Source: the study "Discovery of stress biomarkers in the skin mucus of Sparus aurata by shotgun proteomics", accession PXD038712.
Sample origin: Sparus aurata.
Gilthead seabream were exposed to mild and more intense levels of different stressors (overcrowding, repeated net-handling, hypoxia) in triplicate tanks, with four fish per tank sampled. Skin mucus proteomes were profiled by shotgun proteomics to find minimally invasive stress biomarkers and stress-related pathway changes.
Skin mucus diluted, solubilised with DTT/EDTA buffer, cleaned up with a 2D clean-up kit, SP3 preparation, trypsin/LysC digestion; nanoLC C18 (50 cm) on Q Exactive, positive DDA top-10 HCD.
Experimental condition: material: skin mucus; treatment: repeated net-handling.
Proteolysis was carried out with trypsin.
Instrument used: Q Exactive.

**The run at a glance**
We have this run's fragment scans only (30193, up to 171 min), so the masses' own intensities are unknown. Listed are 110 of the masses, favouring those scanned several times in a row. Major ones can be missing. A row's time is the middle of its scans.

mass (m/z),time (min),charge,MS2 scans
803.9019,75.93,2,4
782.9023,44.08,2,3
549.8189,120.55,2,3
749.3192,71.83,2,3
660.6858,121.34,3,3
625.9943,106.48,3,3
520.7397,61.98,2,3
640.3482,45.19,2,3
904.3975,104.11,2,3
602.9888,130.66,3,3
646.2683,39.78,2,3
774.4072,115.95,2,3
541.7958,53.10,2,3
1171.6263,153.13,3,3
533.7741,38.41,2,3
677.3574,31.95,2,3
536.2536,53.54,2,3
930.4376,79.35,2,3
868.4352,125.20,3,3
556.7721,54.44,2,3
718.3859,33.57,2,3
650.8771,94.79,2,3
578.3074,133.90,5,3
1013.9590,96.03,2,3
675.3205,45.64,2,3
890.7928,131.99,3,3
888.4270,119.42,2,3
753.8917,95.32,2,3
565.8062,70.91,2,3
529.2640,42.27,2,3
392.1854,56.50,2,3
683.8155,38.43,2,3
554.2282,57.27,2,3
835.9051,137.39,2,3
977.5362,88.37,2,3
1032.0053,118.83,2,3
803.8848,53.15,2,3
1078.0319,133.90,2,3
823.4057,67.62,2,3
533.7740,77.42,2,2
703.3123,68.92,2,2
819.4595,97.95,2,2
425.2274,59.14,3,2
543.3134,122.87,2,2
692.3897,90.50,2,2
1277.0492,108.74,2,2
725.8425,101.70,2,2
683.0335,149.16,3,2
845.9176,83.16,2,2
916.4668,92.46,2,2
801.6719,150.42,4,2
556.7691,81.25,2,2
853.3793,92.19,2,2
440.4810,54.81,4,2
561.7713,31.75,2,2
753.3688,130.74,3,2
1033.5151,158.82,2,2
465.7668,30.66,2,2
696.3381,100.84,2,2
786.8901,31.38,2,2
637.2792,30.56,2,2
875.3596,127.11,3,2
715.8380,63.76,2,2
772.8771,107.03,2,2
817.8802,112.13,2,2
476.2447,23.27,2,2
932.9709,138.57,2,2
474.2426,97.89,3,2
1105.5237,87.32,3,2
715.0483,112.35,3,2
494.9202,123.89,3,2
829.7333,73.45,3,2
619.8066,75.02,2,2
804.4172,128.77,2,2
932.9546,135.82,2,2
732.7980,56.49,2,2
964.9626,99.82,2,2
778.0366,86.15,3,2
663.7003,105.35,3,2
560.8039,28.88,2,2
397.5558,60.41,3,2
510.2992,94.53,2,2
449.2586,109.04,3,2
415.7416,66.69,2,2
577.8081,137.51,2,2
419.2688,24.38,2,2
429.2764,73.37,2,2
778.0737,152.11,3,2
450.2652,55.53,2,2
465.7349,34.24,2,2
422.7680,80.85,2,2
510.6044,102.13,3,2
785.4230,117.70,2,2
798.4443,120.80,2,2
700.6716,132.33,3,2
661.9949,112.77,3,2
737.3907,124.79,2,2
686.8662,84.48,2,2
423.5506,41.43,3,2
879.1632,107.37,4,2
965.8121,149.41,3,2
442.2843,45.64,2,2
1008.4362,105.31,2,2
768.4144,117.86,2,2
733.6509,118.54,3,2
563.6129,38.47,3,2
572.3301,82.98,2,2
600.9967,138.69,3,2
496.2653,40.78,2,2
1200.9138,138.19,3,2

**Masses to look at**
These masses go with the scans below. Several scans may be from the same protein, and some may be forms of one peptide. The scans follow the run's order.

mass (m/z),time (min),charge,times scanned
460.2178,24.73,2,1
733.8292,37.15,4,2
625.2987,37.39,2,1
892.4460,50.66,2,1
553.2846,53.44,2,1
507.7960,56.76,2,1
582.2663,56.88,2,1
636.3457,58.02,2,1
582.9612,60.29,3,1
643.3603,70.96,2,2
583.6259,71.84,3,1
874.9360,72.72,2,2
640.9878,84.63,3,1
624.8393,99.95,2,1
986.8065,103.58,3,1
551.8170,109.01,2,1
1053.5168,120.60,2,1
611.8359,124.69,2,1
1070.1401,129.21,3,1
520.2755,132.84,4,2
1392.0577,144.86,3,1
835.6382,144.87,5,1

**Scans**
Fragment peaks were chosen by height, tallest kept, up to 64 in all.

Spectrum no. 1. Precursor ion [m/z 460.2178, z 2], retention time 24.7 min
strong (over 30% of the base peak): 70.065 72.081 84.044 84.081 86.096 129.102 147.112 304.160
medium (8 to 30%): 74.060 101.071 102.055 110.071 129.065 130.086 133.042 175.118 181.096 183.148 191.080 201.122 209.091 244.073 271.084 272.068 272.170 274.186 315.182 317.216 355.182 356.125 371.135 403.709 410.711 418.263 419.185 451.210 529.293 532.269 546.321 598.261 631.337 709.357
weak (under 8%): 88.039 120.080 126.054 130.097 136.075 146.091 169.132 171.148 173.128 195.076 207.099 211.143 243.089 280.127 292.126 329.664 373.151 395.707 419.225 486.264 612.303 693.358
Proposed sequence: QC(+57.02)VIDER (confident, 99%)
Peak labels:
- 72.081: imm. V
- 84.044: imm. E-18
- 86.096: imm. L/I
- 88.039: imm. D
- 101.071: a1
- 102.055: imm. E
- 133.042: imm. C(cam)
- 175.118: y1
- 271.084: b2-18
- 272.068: b2-17
- 304.160: y2
- 371.135: b3-17
- 419.185: y3
- 451.210: parent-18^2
- 532.269: y4
- 598.261: b5-18
- 631.337: y5

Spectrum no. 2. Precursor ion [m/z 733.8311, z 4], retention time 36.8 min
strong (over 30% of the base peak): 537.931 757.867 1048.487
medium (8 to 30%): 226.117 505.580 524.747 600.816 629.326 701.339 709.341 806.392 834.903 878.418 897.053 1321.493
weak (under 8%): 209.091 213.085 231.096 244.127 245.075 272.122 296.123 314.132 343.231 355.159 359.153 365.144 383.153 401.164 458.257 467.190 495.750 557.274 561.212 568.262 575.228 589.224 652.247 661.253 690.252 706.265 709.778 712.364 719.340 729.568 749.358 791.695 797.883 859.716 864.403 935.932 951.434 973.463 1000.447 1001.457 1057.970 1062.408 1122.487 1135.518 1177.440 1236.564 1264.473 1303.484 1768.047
Proposed sequence: TDDKDDGEKSDDNLVVDVSNEDPASPR (possible, 60%)
Peak labels:
- 575.228: b5
- 652.247: b12-18^2
- 661.253: b12^2
- 690.252: b6
- 729.568: parent-17^4
- 797.883: y15-17^2
- 806.392: y15^2
- 1303.484: b12-18
- 1321.493: b12
Looks chimeric with: ETTSPSYGADDPVK/2 at m/z 733.83, with b2 231.096, y3 343.231, y4 458.257, y7 701.339, y8 864.403, y9 951.434, y10 1048.487, y11 1135.518, y12 1236.564

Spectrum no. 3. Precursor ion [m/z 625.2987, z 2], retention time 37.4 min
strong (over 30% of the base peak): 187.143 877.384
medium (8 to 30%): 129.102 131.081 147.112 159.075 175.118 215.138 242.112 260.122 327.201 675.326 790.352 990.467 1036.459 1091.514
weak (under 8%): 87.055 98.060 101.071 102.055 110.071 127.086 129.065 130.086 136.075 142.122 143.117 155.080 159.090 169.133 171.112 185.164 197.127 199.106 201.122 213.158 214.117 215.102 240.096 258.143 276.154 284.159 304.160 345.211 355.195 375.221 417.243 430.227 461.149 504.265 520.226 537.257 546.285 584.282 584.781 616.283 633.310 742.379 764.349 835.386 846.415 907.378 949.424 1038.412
Proposed sequence: SATISDEEIER (confident, 99%)
Peak labels:
- 102.055: imm. E
- 131.081: a2
- 159.075: b2
- 175.118: y1
- 187.143: int(TI-28)
- 197.127: int(TI-18)
- 201.122: int(IS)
- 215.138: int(TI)
- 242.112: b3-18
- 260.122: b3
- 304.160: y2
- 355.195: b4-18
- 417.243: y3
- 461.149: int(SDEE)
- 537.257: y9-18^2
- 546.285: y4
- 675.326: y5
- 790.352: y6
- 877.384: y7
- 990.467: y8
- 1091.514: y9

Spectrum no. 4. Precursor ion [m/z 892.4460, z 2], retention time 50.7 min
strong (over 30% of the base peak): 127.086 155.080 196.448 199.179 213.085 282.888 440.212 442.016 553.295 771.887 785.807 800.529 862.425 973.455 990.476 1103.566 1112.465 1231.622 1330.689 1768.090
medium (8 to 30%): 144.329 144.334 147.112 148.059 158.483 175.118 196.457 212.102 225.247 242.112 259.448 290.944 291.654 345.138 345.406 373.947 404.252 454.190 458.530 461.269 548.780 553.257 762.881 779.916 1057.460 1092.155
Proposed sequence: GPSPDVQIQGSQEGGSLK (confident, 99%)
Peak labels:
- 127.086: a2
- 147.112: y1
- 155.080: b2
- 213.085: int(PD)
- 242.112: b3
- 345.138: int(SQE)
- 404.252: y4
- 440.212: int(PDVQ)
- 454.190: b5
- 461.269: y5
- 553.257: b6
- 553.295: int(PDVQI)
- 762.881: y15-18^2
- 771.887: y15^2
- 862.425: y9
- 973.455: y10-17
- 990.476: y10
- 1103.566: y11
- 1231.622: y12
- 1330.689: y13

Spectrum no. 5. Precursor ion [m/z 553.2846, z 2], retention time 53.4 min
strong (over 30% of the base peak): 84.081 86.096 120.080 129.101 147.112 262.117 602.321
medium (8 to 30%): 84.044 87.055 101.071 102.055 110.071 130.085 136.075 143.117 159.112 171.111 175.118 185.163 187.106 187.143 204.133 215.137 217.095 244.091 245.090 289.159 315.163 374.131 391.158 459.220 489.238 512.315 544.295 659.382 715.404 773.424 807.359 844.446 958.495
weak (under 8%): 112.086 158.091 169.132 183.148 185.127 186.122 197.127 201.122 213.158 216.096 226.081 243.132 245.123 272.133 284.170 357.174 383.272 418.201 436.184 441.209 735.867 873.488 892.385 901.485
Proposed sequence: FNEILAENR (confident, 99%)
Peak labels:
- 84.044: imm. E-18
- 86.096: imm. L/I
- 87.055: imm. N
- 102.055: imm. E
- 112.086: imm. R-17
- 120.080: imm. F
- 158.091: y1-17
- 175.118: y1
- 185.127: int(LA)
- 215.137: int(EI-28)
- 216.096: int(NE-28)
- 226.081: int(NE-18)
- 243.132: int(EI)
- 244.091: int(NE)
- 245.090: b2-17
- 245.123: y4^2
- 262.117: b2
- 272.133: y2-17
- 289.159: y2
- 357.174: int(NEI)
- 374.131: b3-17
- 391.158: b3
- 418.201: y3
- 489.238: y4
- 602.321: y5
- 715.404: y6
- 844.446: y7
- 958.495: y8

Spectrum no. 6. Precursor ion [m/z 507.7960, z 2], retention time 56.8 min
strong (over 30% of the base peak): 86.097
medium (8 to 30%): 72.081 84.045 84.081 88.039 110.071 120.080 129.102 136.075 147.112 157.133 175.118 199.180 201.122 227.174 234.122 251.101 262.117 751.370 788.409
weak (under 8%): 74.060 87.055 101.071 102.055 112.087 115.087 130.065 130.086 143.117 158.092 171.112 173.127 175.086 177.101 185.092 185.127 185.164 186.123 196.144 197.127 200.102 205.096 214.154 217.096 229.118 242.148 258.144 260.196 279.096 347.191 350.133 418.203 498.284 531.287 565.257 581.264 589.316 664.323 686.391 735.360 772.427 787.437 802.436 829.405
Proposed sequence: LLAQLEAEK (confident, 99%)
Peak labels:
- 84.045: imm. E-18
- 84.081: imm. K-17
- 86.097: imm. L/I
- 101.071: imm. Q
- 102.055: imm. E
- 129.102: y1-18
- 130.086: y1-17
- 147.112: y1
- 199.180: a2
- 227.174: b2
- 258.144: y2-18
- 347.191: y3
- 589.316: y5
- 788.409: y7

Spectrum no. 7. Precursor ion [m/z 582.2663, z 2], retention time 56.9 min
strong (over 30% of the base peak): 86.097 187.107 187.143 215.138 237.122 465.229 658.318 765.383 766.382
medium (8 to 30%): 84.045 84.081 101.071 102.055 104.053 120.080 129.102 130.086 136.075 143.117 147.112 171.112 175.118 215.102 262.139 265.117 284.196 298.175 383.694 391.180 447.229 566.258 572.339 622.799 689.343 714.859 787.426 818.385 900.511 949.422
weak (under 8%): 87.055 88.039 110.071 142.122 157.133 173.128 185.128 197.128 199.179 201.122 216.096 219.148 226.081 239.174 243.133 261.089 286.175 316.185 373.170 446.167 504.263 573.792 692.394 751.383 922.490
Proposed sequence: DVMENAIEDK (confident, 99%)
Peak labels:
- 84.045: imm. E-18
- 84.081: imm. K-17
- 86.097: imm. L/I
- 87.055: imm. N
- 88.039: a1
- 102.055: imm. E
- 104.053: imm. M
- 129.102: y1-18
- 130.086: y1-17
- 147.112: y1
- 187.107: a2
- 215.102: b2
- 262.139: y2
- 373.170: y3-18
- 391.180: y3
- 446.167: int(MENA)
- 504.263: y4
- 689.343: y6
- 818.385: y7
- 949.422: y8

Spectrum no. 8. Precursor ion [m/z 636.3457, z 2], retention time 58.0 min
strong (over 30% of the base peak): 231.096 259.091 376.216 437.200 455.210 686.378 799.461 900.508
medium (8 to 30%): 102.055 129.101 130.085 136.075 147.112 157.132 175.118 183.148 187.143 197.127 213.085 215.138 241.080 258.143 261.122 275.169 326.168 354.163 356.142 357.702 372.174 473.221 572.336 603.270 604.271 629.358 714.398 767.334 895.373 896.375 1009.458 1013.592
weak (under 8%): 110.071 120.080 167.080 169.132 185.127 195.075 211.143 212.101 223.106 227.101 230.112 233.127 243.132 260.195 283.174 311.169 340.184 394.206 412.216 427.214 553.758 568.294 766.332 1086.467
Proposed sequence: EEITLGGPVTQK (confident, 99%)
Peak labels:
- 102.055: a1
- 129.101: y1-18
- 130.085: y1-17
- 147.112: y1
- 169.132: int(PV-28)
- 187.143: int(IT-28)
- 197.127: int(PV)
- 212.101: int(GGP)
- 215.138: int(IT)
- 230.112: int(TQ)
- 231.096: a2
- 241.080: b2-18
- 243.132: int(EI)
- 258.143: y2-17
- 259.091: b2
- 275.169: y2
- 311.169: int(GGPV)
- 354.163: b3-18
- 372.174: b3
- 376.216: y3
- 455.210: b4-18
- 473.221: b4
- 568.294: b5-18
- 572.336: y5
- 629.358: y6
- 686.378: y7
- 799.461: y8
- 900.508: y9
- 1013.592: y10

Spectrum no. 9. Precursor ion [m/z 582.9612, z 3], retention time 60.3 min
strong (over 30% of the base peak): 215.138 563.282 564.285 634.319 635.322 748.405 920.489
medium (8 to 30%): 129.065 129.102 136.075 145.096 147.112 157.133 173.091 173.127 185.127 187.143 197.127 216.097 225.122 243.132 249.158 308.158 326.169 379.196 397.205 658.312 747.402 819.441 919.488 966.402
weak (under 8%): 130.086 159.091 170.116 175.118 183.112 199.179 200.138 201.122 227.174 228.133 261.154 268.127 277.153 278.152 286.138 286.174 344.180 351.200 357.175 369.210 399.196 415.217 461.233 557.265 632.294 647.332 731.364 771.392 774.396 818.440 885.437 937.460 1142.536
Proposed sequence: IYTNIEQNITSAHDK (probable, 90%)
Peak labels:
- 129.102: y1-18
- 130.086: y1-17
- 136.075: imm. Y
- 147.112: y1
- 249.158: a2
- 277.153: b2
- 399.196: y3
- 557.265: y5
- 658.312: y6
- 771.392: y7
- 885.437: y8
- 1142.536: y10

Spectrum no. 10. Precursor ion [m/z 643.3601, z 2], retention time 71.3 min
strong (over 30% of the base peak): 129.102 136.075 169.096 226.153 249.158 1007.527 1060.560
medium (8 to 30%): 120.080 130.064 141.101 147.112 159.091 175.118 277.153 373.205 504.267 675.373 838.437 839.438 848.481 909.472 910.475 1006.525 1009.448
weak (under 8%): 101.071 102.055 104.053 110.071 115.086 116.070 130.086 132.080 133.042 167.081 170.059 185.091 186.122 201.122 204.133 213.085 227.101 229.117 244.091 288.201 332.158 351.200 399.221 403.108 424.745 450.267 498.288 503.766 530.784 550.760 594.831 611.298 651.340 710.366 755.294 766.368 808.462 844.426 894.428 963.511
Proposed sequence: PKPDPSTLVFGK (confident, 99%)
Peak labels:
- 120.080: imm. F
- 129.102: y1-18
- 130.086: y1-17
- 147.112: y1
- 186.122: y2-18
- 204.133: y2
- 226.153: b2
- 351.200: y3
- 424.745: y8^2
- 450.267: y4
- 530.784: y10^2
- 594.831: y11^2
- 848.481: y8
- 963.511: y9
- 1060.560: y10

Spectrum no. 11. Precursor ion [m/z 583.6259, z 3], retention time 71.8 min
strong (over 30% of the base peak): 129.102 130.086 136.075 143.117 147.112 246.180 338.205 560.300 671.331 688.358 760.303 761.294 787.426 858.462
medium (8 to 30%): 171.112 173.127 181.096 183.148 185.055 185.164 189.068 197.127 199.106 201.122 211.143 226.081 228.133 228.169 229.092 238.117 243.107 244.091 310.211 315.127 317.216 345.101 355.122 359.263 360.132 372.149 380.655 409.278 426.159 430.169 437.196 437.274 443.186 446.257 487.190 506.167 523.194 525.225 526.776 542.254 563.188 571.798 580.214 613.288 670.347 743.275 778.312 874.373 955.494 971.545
Proposed sequence: MGGNYGPTIAVQNEAVK (confident, 99%)
Peak labels:
- 129.102: y1-18
- 130.086: y1-17
- 136.075: imm. Y
- 143.117: int(AV-28)
- 147.112: y1
- 171.112: int(AV)
- 181.096: int(PT-18)
- 189.068: b2
- 199.106: int(PT)
- 226.081: int(NE-18)
- 228.133: int(VQ)
- 228.169: y2-18
- 229.092: int(GGN)
- 243.107: int(QN)
- 244.091: int(NE)
- 246.180: y2
- 315.127: int(NEA)
- 317.216: y3
- 360.132: b4
- 372.149: int(QNE)
- 443.186: int(QNEA)
- 446.257: y4
- 506.167: b5-17
- 523.194: b5
- 560.300: y5
- 563.188: b6-17
- 580.214: b6
- 670.347: y6-18
- 671.331: y6-17
- 688.358: y6
- 760.303: b8-18
- 761.294: b8-17
- 778.312: b8
- 787.426: y7
- 858.462: y8
- 874.373: b9-17
- 971.545: y9

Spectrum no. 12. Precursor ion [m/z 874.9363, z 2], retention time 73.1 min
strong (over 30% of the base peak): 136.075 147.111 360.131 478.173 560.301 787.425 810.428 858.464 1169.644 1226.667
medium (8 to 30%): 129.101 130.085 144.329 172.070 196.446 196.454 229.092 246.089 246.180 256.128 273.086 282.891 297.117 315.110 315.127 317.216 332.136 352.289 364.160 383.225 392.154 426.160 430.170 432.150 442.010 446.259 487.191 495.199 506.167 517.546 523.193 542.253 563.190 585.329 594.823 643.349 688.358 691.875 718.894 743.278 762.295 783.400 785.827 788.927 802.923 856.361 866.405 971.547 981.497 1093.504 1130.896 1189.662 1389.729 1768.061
Same neutral mass as scan 11, at another charge. Recurring here: scan 11's y2, y3, y4, y5, y6, y7, y8 and y9.
Proposed sequence: MGGNYGPTIAVQNEAVK (confident, 99%)
Peak labels:
- 129.101: y1-18
- 130.085: y1-17
- 136.075: imm. Y
- 147.111: y1
- 172.070: int(GN)
- 229.092: int(GGN)
- 246.089: b3
- 246.180: y2
- 256.128: int(GPT)
- 297.117: int(NEA-18)
- 315.127: int(NEA)
- 317.216: y3
- 332.136: a4
- 360.131: b4
- 383.225: int(PTIA)
- 392.154: int(GGNY)
- 446.259: y4
- 495.199: a5
- 506.167: b5-17
- 523.193: b5
- 560.301: y5
- 563.190: b6-17
- 585.329: y11^2
- 688.358: y6
- 787.425: y7
- 858.464: y8
- 971.547: y9
- 1169.644: y11
- 1226.667: y12
- 1389.729: y13

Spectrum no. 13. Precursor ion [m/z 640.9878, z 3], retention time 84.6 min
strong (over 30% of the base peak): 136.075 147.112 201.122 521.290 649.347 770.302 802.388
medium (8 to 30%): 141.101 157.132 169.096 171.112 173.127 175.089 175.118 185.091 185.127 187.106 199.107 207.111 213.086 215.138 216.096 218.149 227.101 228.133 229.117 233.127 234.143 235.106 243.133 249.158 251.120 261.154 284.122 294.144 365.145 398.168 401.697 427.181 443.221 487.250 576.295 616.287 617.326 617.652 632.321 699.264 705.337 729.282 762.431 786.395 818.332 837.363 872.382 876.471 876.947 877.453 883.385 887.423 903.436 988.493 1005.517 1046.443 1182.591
Proposed sequence: LSGANPYTTITPESIDNK (probable, 90%)
Peak labels:
- 136.075: imm. Y
- 147.112: y1
- 173.127: a2
- 201.122: b2
- 216.096: int(SGA)
- 261.154: y2
- 401.697: y7^2
- 443.221: b5
- 576.295: y5
- 705.337: y6
- 802.388: y7
- 887.423: b9-18
- 903.436: y8

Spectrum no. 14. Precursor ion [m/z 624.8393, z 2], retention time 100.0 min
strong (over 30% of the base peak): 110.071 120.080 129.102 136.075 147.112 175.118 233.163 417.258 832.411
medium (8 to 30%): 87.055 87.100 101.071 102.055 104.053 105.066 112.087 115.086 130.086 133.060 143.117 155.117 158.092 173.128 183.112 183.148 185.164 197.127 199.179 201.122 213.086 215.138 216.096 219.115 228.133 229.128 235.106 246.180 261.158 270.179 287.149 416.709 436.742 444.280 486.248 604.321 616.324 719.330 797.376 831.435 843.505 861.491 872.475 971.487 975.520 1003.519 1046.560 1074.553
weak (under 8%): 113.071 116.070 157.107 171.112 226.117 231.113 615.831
Proposed sequence: LFRPMLNMAR (confident, 99%)
Peak labels:
- 87.055: imm. N
- 104.053: imm. M
- 112.087: imm. R-17
- 120.080: imm. F
- 157.107: y1-18
- 158.092: y1-17
- 175.118: y1
- 228.133: int(LN)
- 229.128: y2-17
- 233.163: a2
- 261.158: b2
- 416.709: y7^2
- 417.258: b3
- 436.742: b7^2
- 486.248: y8-17^2
- 604.321: y5
- 615.831: parent-18^2
- 616.324: parent-17^2
- 832.411: y7
- 872.475: b7
- 971.487: y8-17
- 975.520: a8
- 1003.519: b8
- 1046.560: a9
- 1074.553: b9

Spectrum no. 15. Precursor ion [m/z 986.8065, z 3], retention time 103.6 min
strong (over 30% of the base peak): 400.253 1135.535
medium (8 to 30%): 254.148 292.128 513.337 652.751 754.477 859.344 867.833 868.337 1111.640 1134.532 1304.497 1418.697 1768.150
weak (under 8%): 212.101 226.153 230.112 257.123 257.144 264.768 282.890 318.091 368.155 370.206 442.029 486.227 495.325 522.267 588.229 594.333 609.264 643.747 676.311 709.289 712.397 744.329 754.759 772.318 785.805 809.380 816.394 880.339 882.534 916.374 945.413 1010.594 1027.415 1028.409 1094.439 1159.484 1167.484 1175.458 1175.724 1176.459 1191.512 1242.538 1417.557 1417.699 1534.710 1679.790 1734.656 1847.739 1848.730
Proposed sequence: PSTGEHYSGGSDELSDDITQQQLLPGVK (confident, 99%)
Peak labels:
- 212.101: int(TQ-18)
- 230.112: int(TQ)
- 254.148: int(PGV)
- 257.123: int(QQ)
- 318.091: int(SDD)
- 370.206: int(QQL)
- 400.253: y4
- 486.227: int(TQQQ)
- 513.337: y5
- 588.229: b12^2
- 609.264: b6
- 643.747: b13-18^2
- 652.751: b13^2
- 709.289: b14^2
- 744.329: a7
- 754.477: y7
- 772.318: b7
- 859.344: b8
- 867.833: b17^2
- 868.337: b17^2 13C
- 882.534: y8
- 916.374: b9
- 1010.594: y9
- 1094.439: b21-17^2
- 1111.640: y10
- 1175.458: b12
- 1304.497: b13
- 1734.656: b17
- 1847.739: b18
- 1848.730: b18 13C

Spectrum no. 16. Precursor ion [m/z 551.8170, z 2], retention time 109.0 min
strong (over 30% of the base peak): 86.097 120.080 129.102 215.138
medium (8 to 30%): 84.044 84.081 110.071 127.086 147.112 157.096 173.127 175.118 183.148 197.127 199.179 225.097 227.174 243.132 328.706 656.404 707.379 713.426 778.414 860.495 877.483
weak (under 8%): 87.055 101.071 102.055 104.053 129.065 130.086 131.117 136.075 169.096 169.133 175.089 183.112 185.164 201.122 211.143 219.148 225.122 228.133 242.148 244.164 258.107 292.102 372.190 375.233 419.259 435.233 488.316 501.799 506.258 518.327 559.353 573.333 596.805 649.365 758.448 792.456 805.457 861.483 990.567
Proposed sequence: ELFGPALSIR (confident, 99%)
Peak labels:
- 84.044: imm. E-18
- 86.097: imm. L/I
- 102.055: a1
- 120.080: imm. F
- 169.096: int(PA)
- 173.127: int(LS-28)
- 175.118: y1
- 183.112: int(LS-18)
- 201.122: int(LS)
- 215.138: a2
- 225.122: b2-18
- 243.132: b2
- 328.706: y6^2
- 372.190: b3-18
- 375.233: y3
- 488.316: y4
- 559.353: y5
- 656.404: y6
- 713.426: y7
- 860.495: y8
Looks chimeric with: ILVATNLFGR/2 at m/z 552.33, with b2 227.174, y6 707.379, y7 778.414, y8 877.483, y9 990.567

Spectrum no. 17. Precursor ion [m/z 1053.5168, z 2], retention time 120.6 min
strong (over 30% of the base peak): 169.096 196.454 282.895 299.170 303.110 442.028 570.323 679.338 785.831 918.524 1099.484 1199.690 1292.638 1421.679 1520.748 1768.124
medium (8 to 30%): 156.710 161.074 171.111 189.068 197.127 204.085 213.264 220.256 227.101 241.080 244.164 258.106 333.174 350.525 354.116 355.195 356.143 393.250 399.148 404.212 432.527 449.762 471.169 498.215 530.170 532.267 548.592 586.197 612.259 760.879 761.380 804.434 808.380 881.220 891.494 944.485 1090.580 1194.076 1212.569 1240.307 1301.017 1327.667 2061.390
Proposed sequence: GIQEGTVESDAQVLFQAGEK (confident, 99%)
Peak labels:
- 171.111: b2
- 258.106: int(AGE)
- 299.170: b3
- 333.174: y3
- 404.212: y4
- 532.267: y5
- 679.338: y6
- 760.879: y14^2
- 761.380: y14^2 13C
- 891.494: y8
- 1090.580: y10
- 1292.638: y12
- 1421.679: y13
- 1520.748: y14

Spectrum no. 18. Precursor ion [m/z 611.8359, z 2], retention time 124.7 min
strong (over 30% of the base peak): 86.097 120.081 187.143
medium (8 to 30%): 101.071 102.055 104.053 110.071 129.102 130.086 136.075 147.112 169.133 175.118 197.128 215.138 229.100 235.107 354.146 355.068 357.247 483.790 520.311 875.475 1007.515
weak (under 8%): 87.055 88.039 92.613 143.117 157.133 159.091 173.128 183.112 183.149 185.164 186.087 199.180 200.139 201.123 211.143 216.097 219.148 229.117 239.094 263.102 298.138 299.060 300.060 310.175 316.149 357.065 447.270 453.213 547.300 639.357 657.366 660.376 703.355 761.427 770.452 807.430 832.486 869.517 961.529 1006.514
Proposed sequence: C(+39.99)LPVIHPIYK (likely, 75%)
Peak labels:
- 86.097: imm. L/I
- 110.071: imm. H
- 129.102: y1-18
- 130.086: y1-17
- 136.075: imm. Y
- 147.112: y1
- 229.100: a2
- 310.175: y2
- 354.146: b3
- 447.270: int(PVIH)
- 453.213: b4
- 483.790: y8^2
- 520.311: y4
- 657.366: y5
- 703.355: b6
- 770.452: y6
- 869.517: y7

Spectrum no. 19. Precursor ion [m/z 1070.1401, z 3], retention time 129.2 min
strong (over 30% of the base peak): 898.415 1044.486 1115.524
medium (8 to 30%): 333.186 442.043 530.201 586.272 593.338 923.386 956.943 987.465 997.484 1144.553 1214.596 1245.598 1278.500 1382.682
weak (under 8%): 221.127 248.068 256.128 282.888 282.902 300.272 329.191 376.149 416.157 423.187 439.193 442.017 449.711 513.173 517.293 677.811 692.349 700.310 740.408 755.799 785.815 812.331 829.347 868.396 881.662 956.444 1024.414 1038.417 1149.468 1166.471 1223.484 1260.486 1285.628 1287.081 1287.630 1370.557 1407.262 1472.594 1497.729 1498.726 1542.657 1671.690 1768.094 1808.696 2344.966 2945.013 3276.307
Proposed sequence: FHSDSSYVDQGFTAEYETFVPTNPC(+57.02)PGR (confident, 99%)
Peak labels:
- 329.191: y3
- 449.711: y8^2
- 586.272: y5
- 700.310: y6
- 898.415: y8
- 923.386: b8
- 997.484: y9
- 1024.414: b18-17^2
- 1038.417: b9
- 1144.553: y10
- 1166.471: b10
- 1223.484: b11
- 1245.598: y11
- 1370.557: b12
- 1671.690: b15

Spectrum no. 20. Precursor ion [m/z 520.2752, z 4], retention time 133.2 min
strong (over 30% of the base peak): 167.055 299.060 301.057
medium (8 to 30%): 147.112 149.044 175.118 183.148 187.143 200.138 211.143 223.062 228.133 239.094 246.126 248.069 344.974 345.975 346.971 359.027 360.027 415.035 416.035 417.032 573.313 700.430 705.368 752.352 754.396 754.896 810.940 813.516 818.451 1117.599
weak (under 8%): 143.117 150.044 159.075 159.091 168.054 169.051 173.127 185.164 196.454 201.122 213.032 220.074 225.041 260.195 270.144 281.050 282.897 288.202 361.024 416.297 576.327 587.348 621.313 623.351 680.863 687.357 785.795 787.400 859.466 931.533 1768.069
Proposed sequence: SC(+57.02)LPLFDKGELLEC(+57.02)IRK (confident, 99%)
Peak labels:
- 147.112: y1
- 200.138: y3-17^2
- 220.074: a2
- 248.069: b2
- 416.297: y3
- 573.313: y14^3
- 576.327: y4
- 623.351: y10^2
- 680.863: y11^2
- 687.357: b12^2
- 705.368: y5
- 754.396: y12^2
- 754.896: y12^2 13C
- 810.940: y13^2
- 818.451: y6
- 859.466: y14^2
- 931.533: y7
- 1117.599: y9

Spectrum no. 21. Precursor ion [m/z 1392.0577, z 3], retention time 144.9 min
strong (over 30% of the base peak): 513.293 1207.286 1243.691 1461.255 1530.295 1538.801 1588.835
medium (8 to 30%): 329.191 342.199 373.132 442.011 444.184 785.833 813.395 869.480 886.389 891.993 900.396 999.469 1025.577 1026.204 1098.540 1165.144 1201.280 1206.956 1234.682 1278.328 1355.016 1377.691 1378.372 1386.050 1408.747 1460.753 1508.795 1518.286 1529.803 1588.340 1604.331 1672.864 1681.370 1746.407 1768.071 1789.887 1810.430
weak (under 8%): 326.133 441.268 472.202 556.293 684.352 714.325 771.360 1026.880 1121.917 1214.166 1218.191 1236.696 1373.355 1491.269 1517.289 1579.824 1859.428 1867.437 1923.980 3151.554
Proposed sequence: LVEVDQEWVPYSQDASLYLRPTFIGIEPSLGVSRPGR (probable, 90%)
Peak labels:
- 329.191: y3
- 342.199: b3
- 373.132: int(DQE)
- 441.268: b4
- 444.184: int(QEW)
- 472.202: int(EVDQ)
- 513.293: y10^2
- 556.293: b5
- 684.352: b6
- 813.395: b7
- 891.993: y17^2
- 999.469: b8
- 1025.577: y10
- 1098.540: b9
- 1234.682: y23-18^2
- 1243.691: y23^2
- 1386.050: parent-18^3
- 1408.747: y26^2
- 1529.803: y28-18^2
- 1530.295: y28-17^2
- 1538.801: y28^2
- 1579.824: y29-17^2
- 1588.340: y29^2
- 1588.835: y29^2 13C
- 1672.864: y30-17^2
- 1681.370: y30^2
- 1867.437: y33^2

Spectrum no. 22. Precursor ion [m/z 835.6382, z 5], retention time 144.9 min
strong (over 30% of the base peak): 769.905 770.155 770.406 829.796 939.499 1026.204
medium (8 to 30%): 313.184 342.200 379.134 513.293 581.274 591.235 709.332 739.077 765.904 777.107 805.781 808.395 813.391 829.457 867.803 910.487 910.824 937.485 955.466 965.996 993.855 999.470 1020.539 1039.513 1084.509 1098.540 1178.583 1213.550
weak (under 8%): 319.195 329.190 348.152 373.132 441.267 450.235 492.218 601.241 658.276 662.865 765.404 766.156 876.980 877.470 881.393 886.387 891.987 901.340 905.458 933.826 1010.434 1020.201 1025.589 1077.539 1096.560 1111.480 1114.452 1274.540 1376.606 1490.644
Same neutral mass as scan 21, in a different charge state and at about the same time. The peaks in common include that scan's b3, b4, b7, b8, b9, y3, y10^2 and y17^2.
Proposed sequence: LVEVDQEWVPYSQDASLYLRPTFIGIEPSLGVSRPGR (probable, 90%)
Peak labels:
- 329.190: y3
- 342.200: b3
- 348.152: int(PYS)
- 373.132: int(DQE)
- 441.267: b4
- 513.293: y10^2
- 591.235: int(PYSQD)
- 662.865: y13^2
- 739.077: y20^3
- 805.781: y22^3
- 813.391: b7
- 829.457: y23^3
- 829.796: y23^3 13C
- 867.803: y24^3
- 891.987: y17^2
- 910.487: y25^3
- 910.824: y25^3 13C
- 939.499: y26^3
- 993.855: y27^3
- 999.470: b8
- 1026.204: y28^3
- 1098.540: b9

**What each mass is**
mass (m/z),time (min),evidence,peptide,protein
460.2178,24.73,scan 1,QC(+57.02)VIDER,RRAS2
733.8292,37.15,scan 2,TDDKDDGEKSDDNLVVDVSNEDPASPR (uncertain),"Transducin-like enhancer protein 4 (A0A671XRK3), if the peptide is right"
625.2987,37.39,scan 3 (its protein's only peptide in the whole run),SATISDEEIER,CHMP2B (rests on one peptide)
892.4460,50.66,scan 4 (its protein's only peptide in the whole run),GPSPDVQIQGSQEGGSLK,INTS10 (rests on one peptide)
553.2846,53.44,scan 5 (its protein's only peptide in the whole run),FNEILAENR,COQ7 (rests on one peptide)
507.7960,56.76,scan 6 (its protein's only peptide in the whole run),LLAQLEAEK,TMF1 (rests on one peptide)
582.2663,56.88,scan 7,DVMENAIEDK,STXBP2
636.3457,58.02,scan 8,EEITLGGPVTQK,pafah1b1
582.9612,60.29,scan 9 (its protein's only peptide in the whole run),IYTNIEQNITSAHDK,THOC7 (rests on one peptide)
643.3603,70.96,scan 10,PKPDPSTLVFGK,BCAT2
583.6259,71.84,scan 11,MGGNYGPTIAVQNEAVK,BCAT2
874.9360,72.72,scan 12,MGGNYGPTIAVQNEAVK,BCAT2
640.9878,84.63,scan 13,LSGANPYTTITPESIDNK,ACTN4
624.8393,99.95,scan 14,LFRPMLNMAR,BCAT2
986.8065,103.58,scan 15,PSTGEHYSGGSDELSDDITQQQLLPGVK,SUPT5H
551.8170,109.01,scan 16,ELFGPALSIR,a variant or close relative of pabpc1a
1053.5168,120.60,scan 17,GIQEGTVESDAQVLFQAGEK,ANXA5
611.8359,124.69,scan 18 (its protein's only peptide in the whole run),C(+39.99)LPVIHPIYK (uncertain),"Si:dkey-17e16.9 (A0A671WVT4), if the peptide is right (rests on one peptide)"
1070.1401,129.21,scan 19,FHSDSSYVDQGFTAEYETFVPTNPC(+57.02)PGR,ST14 transmembrane serine protease matriptase b (A0A671U7J8)
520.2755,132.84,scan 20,SC(+57.02)LPLFDKGELLEC(+57.02)IRK,BCAT2
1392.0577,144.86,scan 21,LVEVDQEWVPYSQDASLYLRPTFIGIEPSLGVSRPGR,BCAT2
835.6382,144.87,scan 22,LVEVDQEWVPYSQDASLYLRPTFIGIEPSLGVSRPGR,BCAT2

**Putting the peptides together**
- Scans 10, 11, 12, 14, 20, 21 and 22: 5 peptides of Branched-chain-amino-acid aminotransferase (BCAT2, A0A671XCP9). These scans cover residues 44-55, 114-123, 131-184 and 227-243 of its 390 residues.